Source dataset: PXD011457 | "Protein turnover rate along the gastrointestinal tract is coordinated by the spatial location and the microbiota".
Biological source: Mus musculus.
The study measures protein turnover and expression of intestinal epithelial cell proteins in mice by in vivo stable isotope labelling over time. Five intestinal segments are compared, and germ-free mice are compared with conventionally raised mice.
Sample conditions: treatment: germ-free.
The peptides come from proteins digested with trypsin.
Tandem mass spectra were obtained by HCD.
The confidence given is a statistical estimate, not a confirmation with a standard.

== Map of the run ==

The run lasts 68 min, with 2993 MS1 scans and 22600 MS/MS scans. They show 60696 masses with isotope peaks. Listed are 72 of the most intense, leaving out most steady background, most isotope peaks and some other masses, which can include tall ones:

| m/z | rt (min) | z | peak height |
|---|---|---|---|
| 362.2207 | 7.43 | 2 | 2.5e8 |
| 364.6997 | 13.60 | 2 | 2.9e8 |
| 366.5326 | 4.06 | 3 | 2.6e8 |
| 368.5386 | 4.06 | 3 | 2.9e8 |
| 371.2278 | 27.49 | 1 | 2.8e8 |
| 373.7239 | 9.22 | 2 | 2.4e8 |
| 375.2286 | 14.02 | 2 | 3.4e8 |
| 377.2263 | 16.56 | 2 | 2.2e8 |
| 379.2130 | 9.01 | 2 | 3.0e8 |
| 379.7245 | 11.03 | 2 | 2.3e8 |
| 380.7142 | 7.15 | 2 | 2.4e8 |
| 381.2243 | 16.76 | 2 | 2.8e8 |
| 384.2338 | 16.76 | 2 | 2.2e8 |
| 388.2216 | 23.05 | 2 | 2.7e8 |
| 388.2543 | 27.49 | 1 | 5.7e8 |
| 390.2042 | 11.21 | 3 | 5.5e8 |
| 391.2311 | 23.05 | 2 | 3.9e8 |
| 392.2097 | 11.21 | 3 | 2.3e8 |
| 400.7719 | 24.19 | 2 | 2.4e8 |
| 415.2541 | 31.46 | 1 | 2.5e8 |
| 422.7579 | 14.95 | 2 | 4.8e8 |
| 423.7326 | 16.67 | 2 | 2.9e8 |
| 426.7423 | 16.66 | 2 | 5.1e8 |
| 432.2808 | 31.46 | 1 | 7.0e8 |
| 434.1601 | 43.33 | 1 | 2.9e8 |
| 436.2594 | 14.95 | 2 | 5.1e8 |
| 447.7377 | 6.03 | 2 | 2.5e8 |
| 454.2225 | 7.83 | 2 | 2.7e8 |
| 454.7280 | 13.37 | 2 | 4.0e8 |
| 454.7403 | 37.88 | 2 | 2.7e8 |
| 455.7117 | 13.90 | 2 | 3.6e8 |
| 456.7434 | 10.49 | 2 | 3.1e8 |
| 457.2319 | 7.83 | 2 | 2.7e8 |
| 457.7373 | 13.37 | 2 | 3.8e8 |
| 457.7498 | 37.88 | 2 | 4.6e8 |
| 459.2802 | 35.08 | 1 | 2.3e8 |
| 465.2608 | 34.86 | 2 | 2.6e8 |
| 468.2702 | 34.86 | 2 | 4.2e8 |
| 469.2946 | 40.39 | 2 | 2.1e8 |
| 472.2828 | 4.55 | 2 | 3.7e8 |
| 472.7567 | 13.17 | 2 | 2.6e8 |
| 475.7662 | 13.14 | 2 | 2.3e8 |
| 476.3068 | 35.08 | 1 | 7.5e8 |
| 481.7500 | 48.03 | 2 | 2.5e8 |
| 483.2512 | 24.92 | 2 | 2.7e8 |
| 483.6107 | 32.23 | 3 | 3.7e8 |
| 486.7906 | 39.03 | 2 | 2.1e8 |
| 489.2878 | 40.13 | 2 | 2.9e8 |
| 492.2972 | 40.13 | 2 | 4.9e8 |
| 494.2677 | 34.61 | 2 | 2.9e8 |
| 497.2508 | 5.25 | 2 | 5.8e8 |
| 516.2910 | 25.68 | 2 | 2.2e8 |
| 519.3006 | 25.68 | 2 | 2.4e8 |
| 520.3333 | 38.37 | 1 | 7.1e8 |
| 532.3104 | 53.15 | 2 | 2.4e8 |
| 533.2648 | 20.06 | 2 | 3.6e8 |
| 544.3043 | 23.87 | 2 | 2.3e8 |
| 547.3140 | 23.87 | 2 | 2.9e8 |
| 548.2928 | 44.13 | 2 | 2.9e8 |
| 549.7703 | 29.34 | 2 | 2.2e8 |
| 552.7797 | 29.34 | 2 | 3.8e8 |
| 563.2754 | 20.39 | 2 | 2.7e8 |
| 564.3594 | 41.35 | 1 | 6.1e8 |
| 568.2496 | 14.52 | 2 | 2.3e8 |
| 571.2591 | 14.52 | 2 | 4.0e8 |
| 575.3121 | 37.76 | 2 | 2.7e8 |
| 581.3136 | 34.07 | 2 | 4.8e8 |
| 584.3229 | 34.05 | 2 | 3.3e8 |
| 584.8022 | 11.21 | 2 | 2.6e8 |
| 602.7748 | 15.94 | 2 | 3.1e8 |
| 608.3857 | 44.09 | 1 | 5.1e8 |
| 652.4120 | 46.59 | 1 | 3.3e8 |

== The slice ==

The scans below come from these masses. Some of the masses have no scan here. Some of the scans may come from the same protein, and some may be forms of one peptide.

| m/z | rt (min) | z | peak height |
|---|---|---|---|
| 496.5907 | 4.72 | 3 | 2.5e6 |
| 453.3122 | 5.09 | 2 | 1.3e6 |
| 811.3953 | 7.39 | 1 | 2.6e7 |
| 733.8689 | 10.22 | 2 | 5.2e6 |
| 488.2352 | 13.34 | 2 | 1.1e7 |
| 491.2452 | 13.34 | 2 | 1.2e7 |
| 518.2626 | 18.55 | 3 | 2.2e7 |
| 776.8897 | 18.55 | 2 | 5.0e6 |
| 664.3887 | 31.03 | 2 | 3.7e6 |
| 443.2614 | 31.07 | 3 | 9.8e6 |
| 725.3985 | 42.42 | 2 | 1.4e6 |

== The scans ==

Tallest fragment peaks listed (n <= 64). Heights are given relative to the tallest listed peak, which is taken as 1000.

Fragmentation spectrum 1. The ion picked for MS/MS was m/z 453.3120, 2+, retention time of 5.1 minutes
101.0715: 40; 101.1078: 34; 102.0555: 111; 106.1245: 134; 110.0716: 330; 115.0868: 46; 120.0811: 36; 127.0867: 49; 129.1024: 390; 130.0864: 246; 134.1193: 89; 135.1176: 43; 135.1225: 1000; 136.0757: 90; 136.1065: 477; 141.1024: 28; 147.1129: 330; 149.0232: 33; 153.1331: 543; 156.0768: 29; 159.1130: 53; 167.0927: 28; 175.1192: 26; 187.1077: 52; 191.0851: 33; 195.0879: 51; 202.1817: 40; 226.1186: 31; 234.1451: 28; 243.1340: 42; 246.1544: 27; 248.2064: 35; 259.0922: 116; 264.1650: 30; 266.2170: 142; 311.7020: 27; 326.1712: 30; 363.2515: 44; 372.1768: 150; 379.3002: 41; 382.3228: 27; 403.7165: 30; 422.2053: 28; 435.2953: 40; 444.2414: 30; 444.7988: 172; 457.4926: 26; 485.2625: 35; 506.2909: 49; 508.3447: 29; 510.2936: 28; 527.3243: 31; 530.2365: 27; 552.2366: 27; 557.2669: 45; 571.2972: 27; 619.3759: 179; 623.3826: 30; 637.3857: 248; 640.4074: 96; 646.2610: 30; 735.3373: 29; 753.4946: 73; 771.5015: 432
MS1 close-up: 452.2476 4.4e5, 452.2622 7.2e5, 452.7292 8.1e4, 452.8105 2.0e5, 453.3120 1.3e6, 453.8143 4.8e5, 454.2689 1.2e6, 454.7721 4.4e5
Top candidate: K[Label:13C(6)]K[Label:13C(6)]EEILK[Label:13C(6)], medium, 80% or K[Label:13C(6)]K[Label:13C(6)]EEIIK[Label:13C(6)], very low, 15%
These differ only by I and L, which have the same mass.
From: Inositol 1,4,5-trisphosphate-gated calcium channel ITPR3 (Itpr3, P70227) (or a close relative)
Ions assigned for the first candidate:
101.0715: 40 = none; 101.1078: 34 = none; 102.0555: 111 = imm E; 106.1245: 134 = none; 110.0716: 330 = none; 115.0868: 46 = none; 120.0811: 36 = none; 127.0867: 49 = none; 129.1024: 390 = none; 130.0864: 246 = none; 134.1193: 89 = none; 135.1176: 43 = none; 135.1225: 1000 = y(1)-H2O; 136.0757: 90 = none; 136.1065: 477 = y(1)-NH3; 141.1024: 28 = none; 147.1129: 330 = none; 149.0232: 33 = none; 153.1331: 543 = y(1); 156.0768: 29 = none; 159.1130: 53 = none; 167.0927: 28 = none; 175.1192: 26 = none; 187.1077: 52 = none; 191.0851: 33 = none; 195.0879: 51 = none; 202.1817: 40 = none; 226.1186: 31 = none; 234.1451: 28 = none; 243.1340: 42 = none; 246.1544: 27 = none; 248.2064: 35 = y(2)-H2O; 259.0922: 116 = none; 264.1650: 30 = b(4)²⁺; 266.2170: 142 = y(2); 311.7020: 27 = b(5)-H2O²⁺; 326.1712: 30 = none; 363.2515: 44 = none; 372.1768: 150 = internal EEI; 379.3002: 41 = y(3); 382.3228: 27 = none; 403.7165: 30 = none; 422.2053: 28 = none; 435.2953: 40 = none; 444.2414: 30 = none; 444.7988: 172 = prec-NH3²⁺; 457.4926: 26 = none; 485.2625: 35 = internal EEIL; 506.2909: 49 = internal K[Label:13C(6)]EEI; 508.3447: 29 = y(4); 510.2936: 28 = b(4)-NH3; 527.3243: 31 = b(4); 530.2365: 27 = none; 552.2366: 27 = none; 557.2669: 45 = none; 571.2972: 27 = none; 619.3759: 179 = y(5)-H2O; 623.3826: 30 = b(5)-NH3; 637.3857: 248 = y(5); 640.4074: 96 = b(5); 646.2610: 30 = none; 735.3373: 29 = none; 753.4946: 73 = b(6); 771.5015: 432 = y(6)

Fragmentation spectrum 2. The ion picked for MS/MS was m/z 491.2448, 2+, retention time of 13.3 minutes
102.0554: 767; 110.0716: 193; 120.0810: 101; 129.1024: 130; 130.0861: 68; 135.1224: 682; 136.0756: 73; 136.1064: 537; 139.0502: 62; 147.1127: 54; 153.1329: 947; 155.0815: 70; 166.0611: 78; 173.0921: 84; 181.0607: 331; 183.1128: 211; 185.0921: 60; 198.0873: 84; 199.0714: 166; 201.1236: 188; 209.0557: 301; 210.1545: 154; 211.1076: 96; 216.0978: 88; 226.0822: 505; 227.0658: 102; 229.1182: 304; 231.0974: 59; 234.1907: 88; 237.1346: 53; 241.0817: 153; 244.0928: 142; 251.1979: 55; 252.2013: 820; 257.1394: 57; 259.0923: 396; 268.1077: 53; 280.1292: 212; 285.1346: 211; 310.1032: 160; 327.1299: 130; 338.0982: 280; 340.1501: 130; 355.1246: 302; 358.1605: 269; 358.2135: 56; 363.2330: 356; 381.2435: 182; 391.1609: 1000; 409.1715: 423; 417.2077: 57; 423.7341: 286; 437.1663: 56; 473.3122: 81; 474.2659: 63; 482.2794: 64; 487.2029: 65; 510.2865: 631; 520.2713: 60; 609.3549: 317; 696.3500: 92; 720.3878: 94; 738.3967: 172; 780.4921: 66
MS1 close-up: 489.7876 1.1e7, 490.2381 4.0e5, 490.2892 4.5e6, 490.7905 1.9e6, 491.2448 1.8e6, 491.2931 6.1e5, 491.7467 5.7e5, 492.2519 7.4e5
Top candidate: ENEVEEVK[Label:13C(6)], high, 99%
From: SERPINE1 mRNA-binding protein 1 (Serbp1, Q9CY58)
Ions assigned:
102.0554: 767 = a(1); 110.0716: 193 = none; 120.0810: 101 = none; 129.1024: 130 = none; 130.0861: 68 = none; 135.1224: 682 = y(1)-H2O; 136.0756: 73 = none; 136.1064: 537 = y(1)-NH3; 139.0502: 62 = none; 147.1127: 54 = none; 153.1329: 947 = y(1); 155.0815: 70 = none; 166.0611: 78 = none; 173.0921: 84 = none; 181.0607: 331 = none; 183.1128: 211 = none; 185.0921: 60 = none; 198.0873: 84 = none; 199.0714: 166 = none; 201.1236: 188 = internal EV-CO; 209.0557: 301 = none; 210.1545: 154 = none; 211.1076: 96 = internal EV-H2O; 216.0978: 88 = a(2); 226.0822: 505 = b(2)-H2O; 227.0658: 102 = b(2)-NH3; 229.1182: 304 = internal EV; 231.0974: 59 = internal EE-CO; 234.1907: 88 = y(2)-H2O; 237.1346: 53 = none; 241.0817: 153 = internal EE-H2O; 244.0928: 142 = b(2); 251.1979: 55 = none; 252.2013: 820 = y(2); 257.1394: 57 = none; 259.0923: 396 = internal EE; 268.1077: 53 = none; 280.1292: 212 = none; 285.1346: 211 = none; 310.1032: 160 = none; 327.1299: 130 = none; 338.0982: 280 = none; 340.1501: 130 = internal EVE-H2O; 355.1246: 302 = b(3)-H2O; 358.1605: 269 = internal EVE; 358.2135: 56 = none; 363.2330: 356 = y(3)-H2O; 381.2435: 182 = y(3); 391.1609: 1000 = none; 409.1715: 423 = none; 417.2077: 57 = none; 423.7341: 286 = none; 437.1663: 56 = none; 473.3122: 81 = none; 474.2659: 63 = none; 482.2794: 64 = none; 487.2029: 65 = internal EVEE; 510.2865: 631 = y(4); 520.2713: 60 = none; 609.3549: 317 = y(5); 696.3500: 92 = none; 720.3878: 94 = y(6)-H2O; 738.3967: 172 = y(6); 780.4921: 66 = none

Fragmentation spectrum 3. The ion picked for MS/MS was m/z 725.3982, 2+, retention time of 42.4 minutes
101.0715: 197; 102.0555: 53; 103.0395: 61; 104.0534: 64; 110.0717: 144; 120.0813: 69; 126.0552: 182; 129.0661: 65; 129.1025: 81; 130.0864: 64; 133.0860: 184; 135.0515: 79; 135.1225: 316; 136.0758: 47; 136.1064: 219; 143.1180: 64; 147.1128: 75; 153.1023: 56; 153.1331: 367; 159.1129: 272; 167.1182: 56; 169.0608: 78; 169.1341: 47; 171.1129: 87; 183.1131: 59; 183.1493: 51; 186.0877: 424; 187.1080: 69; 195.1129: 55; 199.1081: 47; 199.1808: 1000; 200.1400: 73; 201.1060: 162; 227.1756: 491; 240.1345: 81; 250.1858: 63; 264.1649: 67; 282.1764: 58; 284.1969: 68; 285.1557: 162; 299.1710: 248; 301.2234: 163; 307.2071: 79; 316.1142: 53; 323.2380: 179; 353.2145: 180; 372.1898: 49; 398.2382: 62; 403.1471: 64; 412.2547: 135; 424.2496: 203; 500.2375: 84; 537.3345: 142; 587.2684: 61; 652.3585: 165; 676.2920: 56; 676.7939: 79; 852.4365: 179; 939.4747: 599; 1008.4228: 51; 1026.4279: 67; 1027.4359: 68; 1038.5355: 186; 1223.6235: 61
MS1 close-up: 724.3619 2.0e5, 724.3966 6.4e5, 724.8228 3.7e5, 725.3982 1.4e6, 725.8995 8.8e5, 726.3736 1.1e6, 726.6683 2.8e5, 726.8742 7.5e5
Top candidate: LLGQVSAEDLAAEK[Label:13C(6)], high, 99%
From: Biliverdin reductase A (Blvra, Q9CY64)
Ions assigned:
101.0715: 197 = imm Q; 102.0555: 53 = imm E; 103.0395: 61 = none; 104.0534: 64 = none; 110.0717: 144 = none; 120.0813: 69 = none; 126.0552: 182 = none; 129.0661: 65 = none; 129.1025: 81 = none; 130.0864: 64 = none; 133.0860: 184 = none; 135.0515: 79 = none; 135.1225: 316 = y(1)-H2O; 136.0758: 47 = none; 136.1064: 219 = y(1)-NH3; 143.1180: 64 = internal LG-CO; 147.1128: 75 = none; 153.1023: 56 = none; 153.1331: 367 = y(1); 159.1129: 272 = internal VS-CO; 167.1182: 56 = none; 169.0608: 78 = none; 169.1341: 47 = none; 171.1129: 87 = internal LG; 183.1131: 59 = none; 183.1493: 51 = none; 186.0877: 424 = internal GQ; 187.1080: 69 = internal VS; 195.1129: 55 = none; 199.1081: 47 = none; 199.1808: 1000 = a(2); 200.1400: 73 = none; 201.1060: 162 = none; 227.1756: 491 = b(2); 240.1345: 81 = none; 250.1858: 63 = none; 264.1649: 67 = y(2)-H2O; 282.1764: 58 = y(2); 284.1969: 68 = b(3); 285.1557: 162 = internal GQV; 299.1710: 248 = internal LGQ; 301.2234: 163 = none; 307.2071: 79 = none; 316.1142: 53 = internal AED; 323.2380: 179 = none; 353.2145: 180 = y(3); 372.1898: 49 = internal GQVS; 398.2382: 62 = internal LGQV; 403.1471: 64 = internal SAED; 412.2547: 135 = b(4); 424.2496: 203 = y(4); 500.2375: 84 = none; 537.3345: 142 = y(5); 587.2684: 61 = none; 652.3585: 165 = y(6); 676.2920: 56 = none; 676.7939: 79 = none; 852.4365: 179 = y(8); 939.4747: 599 = y(9); 1008.4228: 51 = none; 1026.4279: 67 = none; 1027.4359: 68 = none; 1038.5355: 186 = y(10); 1223.6235: 61 = y(12)

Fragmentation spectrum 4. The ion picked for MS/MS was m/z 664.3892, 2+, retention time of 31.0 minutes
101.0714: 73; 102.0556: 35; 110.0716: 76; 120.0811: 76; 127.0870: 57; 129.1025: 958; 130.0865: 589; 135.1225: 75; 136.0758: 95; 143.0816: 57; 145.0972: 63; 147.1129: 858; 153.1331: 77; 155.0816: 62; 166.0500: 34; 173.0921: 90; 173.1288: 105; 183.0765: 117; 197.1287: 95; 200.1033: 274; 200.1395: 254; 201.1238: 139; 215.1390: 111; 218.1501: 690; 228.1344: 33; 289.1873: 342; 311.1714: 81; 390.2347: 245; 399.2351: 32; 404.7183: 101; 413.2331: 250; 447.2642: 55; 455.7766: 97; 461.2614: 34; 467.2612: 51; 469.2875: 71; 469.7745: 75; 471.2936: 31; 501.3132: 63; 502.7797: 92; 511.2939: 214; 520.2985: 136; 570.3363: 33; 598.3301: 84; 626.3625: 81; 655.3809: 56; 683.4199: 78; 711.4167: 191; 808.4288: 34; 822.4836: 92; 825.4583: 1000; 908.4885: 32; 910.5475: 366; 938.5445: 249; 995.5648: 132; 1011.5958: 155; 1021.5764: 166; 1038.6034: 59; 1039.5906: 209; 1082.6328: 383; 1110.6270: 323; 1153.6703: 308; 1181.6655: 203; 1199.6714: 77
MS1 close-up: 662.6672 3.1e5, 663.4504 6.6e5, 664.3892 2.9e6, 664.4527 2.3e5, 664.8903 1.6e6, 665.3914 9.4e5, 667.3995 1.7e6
Top candidate: AQLRELNITAAK, high, 99%
From: Small ribosomal subunit protein eS7 (Rps7, P62082)
Ions assigned:
101.0714: 73 = imm Q; 102.0556: 35 = imm E; 110.0716: 76 = none; 120.0811: 76 = none; 127.0870: 57 = none; 129.1025: 958 = y(1)-H2O; 130.0865: 589 = y(1)-NH3; 135.1225: 75 = none; 136.0758: 95 = none; 143.0816: 57 = internal AA; 145.0972: 63 = internal TA-CO; 147.1129: 858 = y(1); 153.1331: 77 = none; 155.0816: 62 = internal TA-H2O; 166.0500: 34 = none; 173.0921: 90 = internal TA; 173.1288: 105 = none; 183.0765: 117 = b(2)-NH3; 197.1287: 95 = internal IT-H2O; 200.1033: 274 = b(2); 200.1395: 254 = y(2)-H2O; 201.1238: 139 = y(2)-NH3; 215.1390: 111 = internal IT; 218.1501: 690 = y(2); 228.1344: 33 = internal LN; 289.1873: 342 = y(3); 311.1714: 81 = none; 390.2347: 245 = y(4); 399.2351: 32 = internal LRE; 404.7183: 101 = b(7)-NH3²⁺; 413.2331: 250 = b(7)²⁺; 447.2642: 55 = none; 455.7766: 97 = none; 461.2614: 34 = b(8)-NH3²⁺; 467.2612: 51 = none; 469.2875: 71 = b(4); 469.7745: 75 = b(8)²⁺; 471.2936: 31 = none; 501.3132: 63 = none; 502.7797: 92 = none; 511.2939: 214 = b(9)-H2O²⁺; 520.2985: 136 = b(9)²⁺; 570.3363: 33 = a(5); 598.3301: 84 = b(5); 626.3625: 81 = none; 655.3809: 56 = prec-H2O²⁺; 683.4199: 78 = a(6); 711.4167: 191 = b(6); 808.4288: 34 = b(7)-NH3; 822.4836: 92 = none; 825.4583: 1000 = b(7); 908.4885: 32 = none; 910.5475: 366 = a(8); 938.5445: 249 = b(8); 995.5648: 132 = none; 1011.5958: 155 = a(9); 1021.5764: 166 = b(9)-H2O; 1038.6034: 59 = none; 1039.5906: 209 = b(9); 1082.6328: 383 = a(10); 1110.6270: 323 = b(10); 1153.6703: 308 = a(11); 1181.6655: 203 = b(11); 1199.6714: 77 = none

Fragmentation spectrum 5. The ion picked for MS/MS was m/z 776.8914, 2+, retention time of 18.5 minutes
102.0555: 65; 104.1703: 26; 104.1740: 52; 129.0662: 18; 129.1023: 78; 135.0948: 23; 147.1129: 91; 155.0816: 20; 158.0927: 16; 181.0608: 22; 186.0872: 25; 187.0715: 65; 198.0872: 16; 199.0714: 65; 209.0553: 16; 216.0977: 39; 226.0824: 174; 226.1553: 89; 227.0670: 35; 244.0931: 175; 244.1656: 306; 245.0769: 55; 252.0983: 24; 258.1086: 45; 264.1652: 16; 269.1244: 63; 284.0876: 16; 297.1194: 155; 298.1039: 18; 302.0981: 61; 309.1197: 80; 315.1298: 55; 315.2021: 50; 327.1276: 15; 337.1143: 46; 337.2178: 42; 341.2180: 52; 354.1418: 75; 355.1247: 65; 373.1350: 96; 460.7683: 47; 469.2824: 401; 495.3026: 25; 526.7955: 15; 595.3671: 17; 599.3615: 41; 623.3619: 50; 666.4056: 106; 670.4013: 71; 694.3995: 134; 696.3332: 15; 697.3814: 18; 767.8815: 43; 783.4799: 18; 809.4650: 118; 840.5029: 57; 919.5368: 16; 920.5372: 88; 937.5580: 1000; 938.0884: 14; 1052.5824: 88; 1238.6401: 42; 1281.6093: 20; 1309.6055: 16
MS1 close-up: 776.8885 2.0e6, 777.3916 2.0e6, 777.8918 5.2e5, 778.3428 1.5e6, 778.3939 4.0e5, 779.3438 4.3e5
Top candidate: ENAGEDPGLARQAPK, high, 99%
From: Dermcidin (DCD, P81605, Homo sapiens), a common contaminant
Ions assigned:
102.0555: 65 = a(1); 104.1703: 26 = none; 104.1740: 52 = none; 129.0662: 18 = internal AG; 129.1023: 78 = y(1)-H2O; 135.0948: 23 = none; 147.1129: 91 = y(1); 155.0816: 20 = internal PG; 158.0927: 16 = internal NA-CO; 181.0608: 22 = none; 186.0872: 25 = internal NA; 187.0715: 65 = internal GE; 198.0872: 16 = none; 199.0714: 65 = none; 209.0553: 16 = none; 216.0977: 39 = a(2); 226.0824: 174 = b(2)-H2O; 226.1553: 89 = y(2)-H2O; 227.0670: 35 = b(2)-NH3; 244.0931: 175 = b(2); 244.1656: 306 = y(2); 245.0769: 55 = internal ED; 252.0983: 24 = none; 258.1086: 45 = internal AGE; 264.1652: 16 = none; 269.1244: 63 = none; 284.0876: 16 = internal GED-H2O; 297.1194: 155 = b(3)-H2O; 298.1039: 18 = b(3)-NH3; 302.0981: 61 = internal GED; 309.1197: 80 = none; 315.1298: 55 = b(3); 315.2021: 50 = y(3); 327.1276: 15 = none; 337.1143: 46 = none; 337.2178: 42 = none; 341.2180: 52 = none; 354.1418: 75 = b(4)-H2O; 355.1247: 65 = b(4)-NH3; 373.1350: 96 = internal AGED; 460.7683: 47 = y(9)-NH3²⁺; 469.2824: 401 = y(9)²⁺; 495.3026: 25 = internal PGLAR; 526.7955: 15 = y(10)²⁺; 595.3671: 17 = none; 599.3615: 41 = y(5); 623.3619: 50 = internal PGLARQ; 666.4056: 106 = none; 670.4013: 71 = y(6); 694.3995: 134 = none; 696.3332: 15 = none; 697.3814: 18 = none; 767.8815: 43 = prec-H2O²⁺; 783.4799: 18 = y(7); 809.4650: 118 = none; 840.5029: 57 = y(8); 919.5368: 16 = none; 920.5372: 88 = y(9)-NH3; 937.5580: 1000 = y(9); 938.0884: 14 = none; 1052.5824: 88 = y(10); 1238.6401: 42 = y(12); 1281.6093: 20 = a(13); 1309.6055: 16 = b(13)

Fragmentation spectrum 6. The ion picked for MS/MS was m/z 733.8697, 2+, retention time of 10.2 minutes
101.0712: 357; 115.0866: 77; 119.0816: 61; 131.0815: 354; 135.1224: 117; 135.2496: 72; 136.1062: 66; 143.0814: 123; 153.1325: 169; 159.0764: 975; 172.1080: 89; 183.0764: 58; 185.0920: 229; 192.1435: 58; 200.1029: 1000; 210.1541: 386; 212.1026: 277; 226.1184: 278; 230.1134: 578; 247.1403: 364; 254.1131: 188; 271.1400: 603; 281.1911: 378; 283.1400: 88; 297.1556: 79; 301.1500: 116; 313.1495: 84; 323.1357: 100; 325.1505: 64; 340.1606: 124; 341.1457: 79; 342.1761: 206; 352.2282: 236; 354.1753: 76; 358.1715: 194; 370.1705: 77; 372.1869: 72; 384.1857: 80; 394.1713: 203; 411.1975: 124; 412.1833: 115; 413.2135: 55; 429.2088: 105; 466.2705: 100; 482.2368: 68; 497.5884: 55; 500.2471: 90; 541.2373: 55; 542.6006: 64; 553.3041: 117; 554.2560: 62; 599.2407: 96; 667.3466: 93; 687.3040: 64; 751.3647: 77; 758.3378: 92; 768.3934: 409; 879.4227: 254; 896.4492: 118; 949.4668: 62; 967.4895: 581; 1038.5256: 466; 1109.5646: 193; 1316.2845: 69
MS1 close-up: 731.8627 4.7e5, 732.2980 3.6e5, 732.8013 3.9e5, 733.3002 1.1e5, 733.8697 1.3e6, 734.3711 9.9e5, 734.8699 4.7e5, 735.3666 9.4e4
Top candidate: SAAQAAAQTNSNAAGK[Label:13C(6)], high, 99%
From: SERPINE1 mRNA-binding protein 1 (Serbp1, Q9CY58)
Ions assigned:
101.0712: 357 = imm Q; 115.0866: 77 = internal AA-CO; 119.0816: 61 = none; 131.0815: 354 = a(2); 135.1224: 117 = y(1)-H2O; 135.2496: 72 = none; 136.1062: 66 = y(1)-NH3; 143.0814: 123 = internal AA; 153.1325: 169 = y(1); 159.0764: 975 = b(2); 172.1080: 89 = internal AQ-CO; 183.0764: 58 = none; 185.0920: 229 = none; 192.1435: 58 = y(2)-H2O; 200.1029: 1000 = internal AQ; 210.1541: 386 = y(2); 212.1026: 277 = b(3)-H2O; 226.1184: 278 = none; 230.1134: 578 = b(3); 247.1403: 364 = none; 254.1131: 188 = none; 271.1400: 603 = internal AAQ; 281.1911: 378 = y(3); 283.1400: 88 = internal AQT-H2O; 297.1556: 79 = none; 301.1500: 116 = internal AQT; 313.1495: 84 = none; 323.1357: 100 = none; 325.1505: 64 = none; 340.1606: 124 = b(4)-H2O; 341.1457: 79 = b(4)-NH3; 342.1761: 206 = internal AAQA; 352.2282: 236 = y(4); 354.1753: 76 = none; 358.1715: 194 = b(4); 370.1705: 77 = none; 372.1869: 72 = internal AAQT; 384.1857: 80 = none; 394.1713: 203 = none; 411.1975: 124 = b(5)-H2O; 412.1833: 115 = b(5)-NH3; 413.2135: 55 = none; 429.2088: 105 = b(5); 466.2705: 100 = y(5); 482.2368: 68 = b(6)-H2O; 497.5884: 55 = none; 500.2471: 90 = b(6); 541.2373: 55 = none; 542.6006: 64 = none; 553.3041: 117 = y(6); 554.2560: 62 = b(7)-NH3; 599.2407: 96 = none; 667.3466: 93 = y(7); 687.3040: 64 = none; 751.3647: 77 = y(8)-NH3; 758.3378: 92 = none; 768.3934: 409 = y(8); 879.4227: 254 = y(9)-NH3; 896.4492: 118 = y(9); 949.4668: 62 = none; 967.4895: 581 = y(10); 1038.5256: 466 = y(11); 1109.5646: 193 = y(12); 1316.2845: 69 = none

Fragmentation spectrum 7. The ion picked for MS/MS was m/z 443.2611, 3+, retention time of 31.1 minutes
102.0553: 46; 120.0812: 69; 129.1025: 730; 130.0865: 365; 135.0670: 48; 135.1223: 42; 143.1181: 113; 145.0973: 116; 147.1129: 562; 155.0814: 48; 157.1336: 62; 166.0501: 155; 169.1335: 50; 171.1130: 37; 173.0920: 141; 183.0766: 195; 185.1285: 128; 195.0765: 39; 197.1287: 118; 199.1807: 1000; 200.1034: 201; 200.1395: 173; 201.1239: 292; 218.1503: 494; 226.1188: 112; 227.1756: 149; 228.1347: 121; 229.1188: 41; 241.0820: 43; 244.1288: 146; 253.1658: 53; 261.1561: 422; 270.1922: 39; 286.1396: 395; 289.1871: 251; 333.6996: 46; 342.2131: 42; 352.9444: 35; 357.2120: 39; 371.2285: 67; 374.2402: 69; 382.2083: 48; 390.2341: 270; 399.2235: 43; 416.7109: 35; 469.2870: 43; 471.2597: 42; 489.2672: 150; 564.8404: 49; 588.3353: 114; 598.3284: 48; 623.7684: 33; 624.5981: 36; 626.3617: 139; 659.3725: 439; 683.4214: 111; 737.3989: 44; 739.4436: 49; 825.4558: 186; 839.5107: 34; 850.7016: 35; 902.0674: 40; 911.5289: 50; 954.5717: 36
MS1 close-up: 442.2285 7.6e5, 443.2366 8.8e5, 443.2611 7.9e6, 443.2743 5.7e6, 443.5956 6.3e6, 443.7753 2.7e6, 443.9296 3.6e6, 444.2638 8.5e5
Same neutral mass as scan 4, at another charge and at about the same time. The peaks in common include that scan's b(2), b(4), b(5), b(7), y(1), y(2), y(3) and y(4).
Top candidate: AQLRELNITAAK, high, 99%
From: Small ribosomal subunit protein eS7 (Rps7, P62082)
Ions assigned:
102.0553: 46 = imm E; 120.0812: 69 = none; 129.1025: 730 = y(1)-H2O; 130.0865: 365 = y(1)-NH3; 135.0670: 48 = none; 135.1223: 42 = none; 143.1181: 113 = none; 145.0973: 116 = y(3)²⁺; 147.1129: 562 = y(1); 155.0814: 48 = none; 157.1336: 62 = none; 166.0501: 155 = none; 169.1335: 50 = none; 171.1130: 37 = none; 173.0920: 141 = none; 183.0766: 195 = b(2)-NH3; 185.1285: 128 = none; 195.0765: 39 = none; 197.1287: 118 = none; 199.1807: 1000 = none; 200.1034: 201 = b(2); 200.1395: 173 = y(2)-H2O; 201.1239: 292 = y(2)-NH3; 218.1503: 494 = y(2); 226.1188: 112 = internal TAA-H2O; 227.1756: 149 = none; 228.1347: 121 = none; 229.1188: 41 = none; 241.0820: 43 = none; 244.1288: 146 = internal TAA; 253.1658: 53 = none; 261.1561: 422 = none; 270.1922: 39 = none; 286.1396: 395 = none; 289.1871: 251 = y(3); 333.6996: 46 = none; 342.2131: 42 = none; 352.9444: 35 = none; 357.2120: 39 = y(7)-NH3²⁺; 371.2285: 67 = none; 374.2402: 69 = none; 382.2083: 48 = none; 390.2341: 270 = y(4); 399.2235: 43 = none; 416.7109: 35 = none; 469.2870: 43 = b(4); 471.2597: 42 = none; 489.2672: 150 = none; 564.8404: 49 = y(10)²⁺; 588.3353: 114 = none; 598.3284: 48 = b(5); 623.7684: 33 = none; 624.5981: 36 = none; 626.3617: 139 = none; 659.3725: 439 = none; 683.4214: 111 = none; 737.3989: 44 = none; 739.4436: 49 = none; 825.4558: 186 = b(7); 839.5107: 34 = none; 850.7016: 35 = none; 902.0674: 40 = none; 911.5289: 50 = none; 954.5717: 36 = none

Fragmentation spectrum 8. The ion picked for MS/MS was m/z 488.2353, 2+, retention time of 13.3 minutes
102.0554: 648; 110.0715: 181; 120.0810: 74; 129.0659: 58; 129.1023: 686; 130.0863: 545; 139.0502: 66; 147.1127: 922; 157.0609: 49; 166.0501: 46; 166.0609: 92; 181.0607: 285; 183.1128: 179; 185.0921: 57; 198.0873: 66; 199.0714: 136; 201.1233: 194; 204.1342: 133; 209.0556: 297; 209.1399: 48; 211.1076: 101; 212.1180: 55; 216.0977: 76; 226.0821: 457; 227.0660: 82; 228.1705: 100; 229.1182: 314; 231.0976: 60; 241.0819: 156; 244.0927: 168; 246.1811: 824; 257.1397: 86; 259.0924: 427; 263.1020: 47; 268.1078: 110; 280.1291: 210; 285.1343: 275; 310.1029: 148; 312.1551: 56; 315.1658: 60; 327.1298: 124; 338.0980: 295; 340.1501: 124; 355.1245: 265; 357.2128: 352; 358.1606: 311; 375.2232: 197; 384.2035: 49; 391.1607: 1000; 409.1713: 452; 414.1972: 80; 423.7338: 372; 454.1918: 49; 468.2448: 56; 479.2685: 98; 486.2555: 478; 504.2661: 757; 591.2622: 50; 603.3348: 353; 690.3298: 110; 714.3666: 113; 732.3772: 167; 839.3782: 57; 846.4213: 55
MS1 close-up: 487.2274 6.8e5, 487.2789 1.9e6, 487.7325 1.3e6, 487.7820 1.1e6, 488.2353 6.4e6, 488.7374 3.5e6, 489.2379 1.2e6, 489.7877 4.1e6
Compared with scan 2, the neutral mass is about 6.02 Da lighter. Shared peaks include scan 2's b(2). Moved by the same mass: scan 2's y(1) to 147.1127, y(2) to 246.1811, y(3) to 375.2232, y(4) to 504.2661, y(5) to 603.3348.
Top candidate: ENEVEEVK, high, 99%
From: SERPINE1 mRNA-binding protein 1 (Serbp1, Q9CY58)
Ions assigned:
102.0554: 648 = a(1); 110.0715: 181 = none; 120.0810: 74 = none; 129.0659: 58 = none; 129.1023: 686 = y(1)-H2O; 130.0863: 545 = y(1)-NH3; 139.0502: 66 = none; 147.1127: 922 = y(1); 157.0609: 49 = none; 166.0501: 46 = none; 166.0609: 92 = none; 181.0607: 285 = none; 183.1128: 179 = none; 185.0921: 57 = none; 198.0873: 66 = none; 199.0714: 136 = none; 201.1233: 194 = internal EV-CO; 204.1342: 133 = none; 209.0556: 297 = none; 209.1399: 48 = none; 211.1076: 101 = internal EV-H2O; 212.1180: 55 = none; 216.0977: 76 = a(2); 226.0821: 457 = b(2)-H2O; 227.0660: 82 = b(2)-NH3; 228.1705: 100 = y(2)-H2O; 229.1182: 314 = internal EV; 231.0976: 60 = internal EE-CO; 241.0819: 156 = internal EE-H2O; 244.0927: 168 = b(2); 246.1811: 824 = y(2); 257.1397: 86 = none; 259.0924: 427 = internal EE; 263.1020: 47 = none; 268.1078: 110 = none; 280.1291: 210 = none; 285.1343: 275 = none; 310.1029: 148 = none; 312.1551: 56 = none; 315.1658: 60 = none; 327.1298: 124 = none; 338.0980: 295 = none; 340.1501: 124 = internal EVE-H2O; 355.1245: 265 = b(3)-H2O; 357.2128: 352 = y(3)-H2O; 358.1606: 311 = internal EVE; 375.2232: 197 = y(3); 384.2035: 49 = none; 391.1607: 1000 = none; 409.1713: 452 = none; 414.1972: 80 = none; 423.7338: 372 = none; 454.1918: 49 = b(4)-H2O; 468.2448: 56 = none; 479.2685: 98 = none; 486.2555: 478 = y(4)-H2O; 504.2661: 757 = y(4); 591.2622: 50 = none; 603.3348: 353 = y(5); 690.3298: 110 = none; 714.3666: 113 = y(6)-H2O; 732.3772: 167 = y(6); 839.3782: 57 = none; 846.4213: 55 = y(7)

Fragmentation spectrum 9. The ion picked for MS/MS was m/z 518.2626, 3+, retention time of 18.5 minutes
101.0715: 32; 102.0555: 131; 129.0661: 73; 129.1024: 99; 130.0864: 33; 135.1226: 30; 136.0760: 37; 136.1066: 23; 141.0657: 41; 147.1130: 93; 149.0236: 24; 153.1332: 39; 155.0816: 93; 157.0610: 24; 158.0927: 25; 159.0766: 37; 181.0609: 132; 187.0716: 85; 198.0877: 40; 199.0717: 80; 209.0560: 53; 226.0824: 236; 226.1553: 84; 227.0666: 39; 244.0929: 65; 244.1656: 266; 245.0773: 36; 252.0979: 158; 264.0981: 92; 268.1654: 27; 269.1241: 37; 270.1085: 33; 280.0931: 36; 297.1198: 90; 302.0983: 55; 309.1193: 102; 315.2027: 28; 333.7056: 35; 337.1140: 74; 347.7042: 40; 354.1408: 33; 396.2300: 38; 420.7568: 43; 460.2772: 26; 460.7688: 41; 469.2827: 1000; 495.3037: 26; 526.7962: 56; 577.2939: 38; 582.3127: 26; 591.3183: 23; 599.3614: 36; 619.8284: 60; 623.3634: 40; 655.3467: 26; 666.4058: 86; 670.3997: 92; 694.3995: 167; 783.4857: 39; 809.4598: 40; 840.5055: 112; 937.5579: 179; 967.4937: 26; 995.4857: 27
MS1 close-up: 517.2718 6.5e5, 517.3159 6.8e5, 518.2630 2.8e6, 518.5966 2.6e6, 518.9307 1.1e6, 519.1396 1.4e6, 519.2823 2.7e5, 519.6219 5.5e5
Same neutral mass as scan 5, in a different charge state and at about the same time. The peaks in common include scan 5's y(3), y(5), y(6), y(7), y(8), y(9), y(9)²⁺ and y(10)²⁺.
Top candidate: ENAGEDPGLARQAPK, high, 99%
From: Dermcidin (DCD, P81605, Homo sapiens), a common contaminant
Ions assigned:
101.0715: 32 = imm Q; 102.0555: 131 = a(1); 129.0661: 73 = internal AG; 129.1024: 99 = y(1)-H2O; 130.0864: 33 = y(1)-NH3; 135.1226: 30 = none; 136.0760: 37 = none; 136.1066: 23 = none; 141.0657: 41 = none; 147.1130: 93 = y(1); 149.0236: 24 = none; 153.1332: 39 = none; 155.0816: 93 = internal PG; 157.0610: 24 = none; 158.0927: 25 = none; 159.0766: 37 = internal GE-CO; 181.0609: 132 = none; 187.0716: 85 = internal GE; 198.0877: 40 = none; 199.0717: 80 = none; 209.0560: 53 = none; 226.0824: 236 = b(2)-H2O; 226.1553: 84 = y(2)-H2O; 227.0666: 39 = b(2)-NH3; 244.0929: 65 = b(2); 244.1656: 266 = y(2); 245.0773: 36 = internal ED; 252.0979: 158 = none; 264.0981: 92 = none; 268.1654: 27 = internal PGL; 269.1241: 37 = none; 270.1085: 33 = internal DPG; 280.0931: 36 = none; 297.1198: 90 = b(3)-H2O; 302.0983: 55 = internal GED; 309.1193: 102 = none; 315.2027: 28 = y(3); 333.7056: 35 = none; 337.1140: 74 = none; 347.7042: 40 = none; 354.1408: 33 = b(4)-H2O; 396.2300: 38 = none; 420.7568: 43 = y(8)²⁺; 460.2772: 26 = none; 460.7688: 41 = y(9)-NH3²⁺; 469.2827: 1000 = y(9)²⁺; 495.3037: 26 = internal PGLAR; 526.7962: 56 = y(10)²⁺; 577.2939: 38 = none; 582.3127: 26 = y(11)-H2O²⁺; 591.3183: 23 = y(11)²⁺; 599.3614: 36 = y(5); 619.8284: 60 = y(12)²⁺; 623.3634: 40 = internal PGLARQ; 655.3467: 26 = y(13)²⁺; 666.4058: 86 = none; 670.3997: 92 = y(6); 694.3995: 167 = none; 783.4857: 39 = y(7); 809.4598: 40 = none; 840.5055: 112 = y(8); 937.5579: 179 = y(9); 967.4937: 26 = none; 995.4857: 27 = none

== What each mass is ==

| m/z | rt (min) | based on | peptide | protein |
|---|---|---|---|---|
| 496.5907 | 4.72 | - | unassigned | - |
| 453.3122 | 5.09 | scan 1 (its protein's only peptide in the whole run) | K[Label:13C(6)]K[Label:13C(6)]EEILK[Label:13C(6)] (I or L uncertain) | Itpr3 (or a close relative) (rests on one peptide) |
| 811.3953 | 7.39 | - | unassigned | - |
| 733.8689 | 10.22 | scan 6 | SAAQAAAQTNSNAAGK[Label:13C(6)] | Serbp1 |
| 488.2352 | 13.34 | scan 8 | ENEVEEVK | Serbp1 |
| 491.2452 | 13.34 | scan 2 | ENEVEEVK[Label:13C(6)] | Serbp1 |
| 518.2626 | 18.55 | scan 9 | ENAGEDPGLARQAPK | DCD of Homo sapiens, a contaminant |
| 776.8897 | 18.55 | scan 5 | ENAGEDPGLARQAPK | DCD of Homo sapiens, a contaminant |
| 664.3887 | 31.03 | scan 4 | AQLRELNITAAK | Rps7 |
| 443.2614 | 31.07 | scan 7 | AQLRELNITAAK | Rps7 |
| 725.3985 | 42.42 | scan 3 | LLGQVSAEDLAAEK[Label:13C(6)] | Blvra |

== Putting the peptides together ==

- Scans 2, 6 and 8: 2 peptides of SERPINE1 mRNA-binding protein 1 (Serbp1, Q9CY58). These scans cover residues 53-68 and 273-280 of its 407 residues.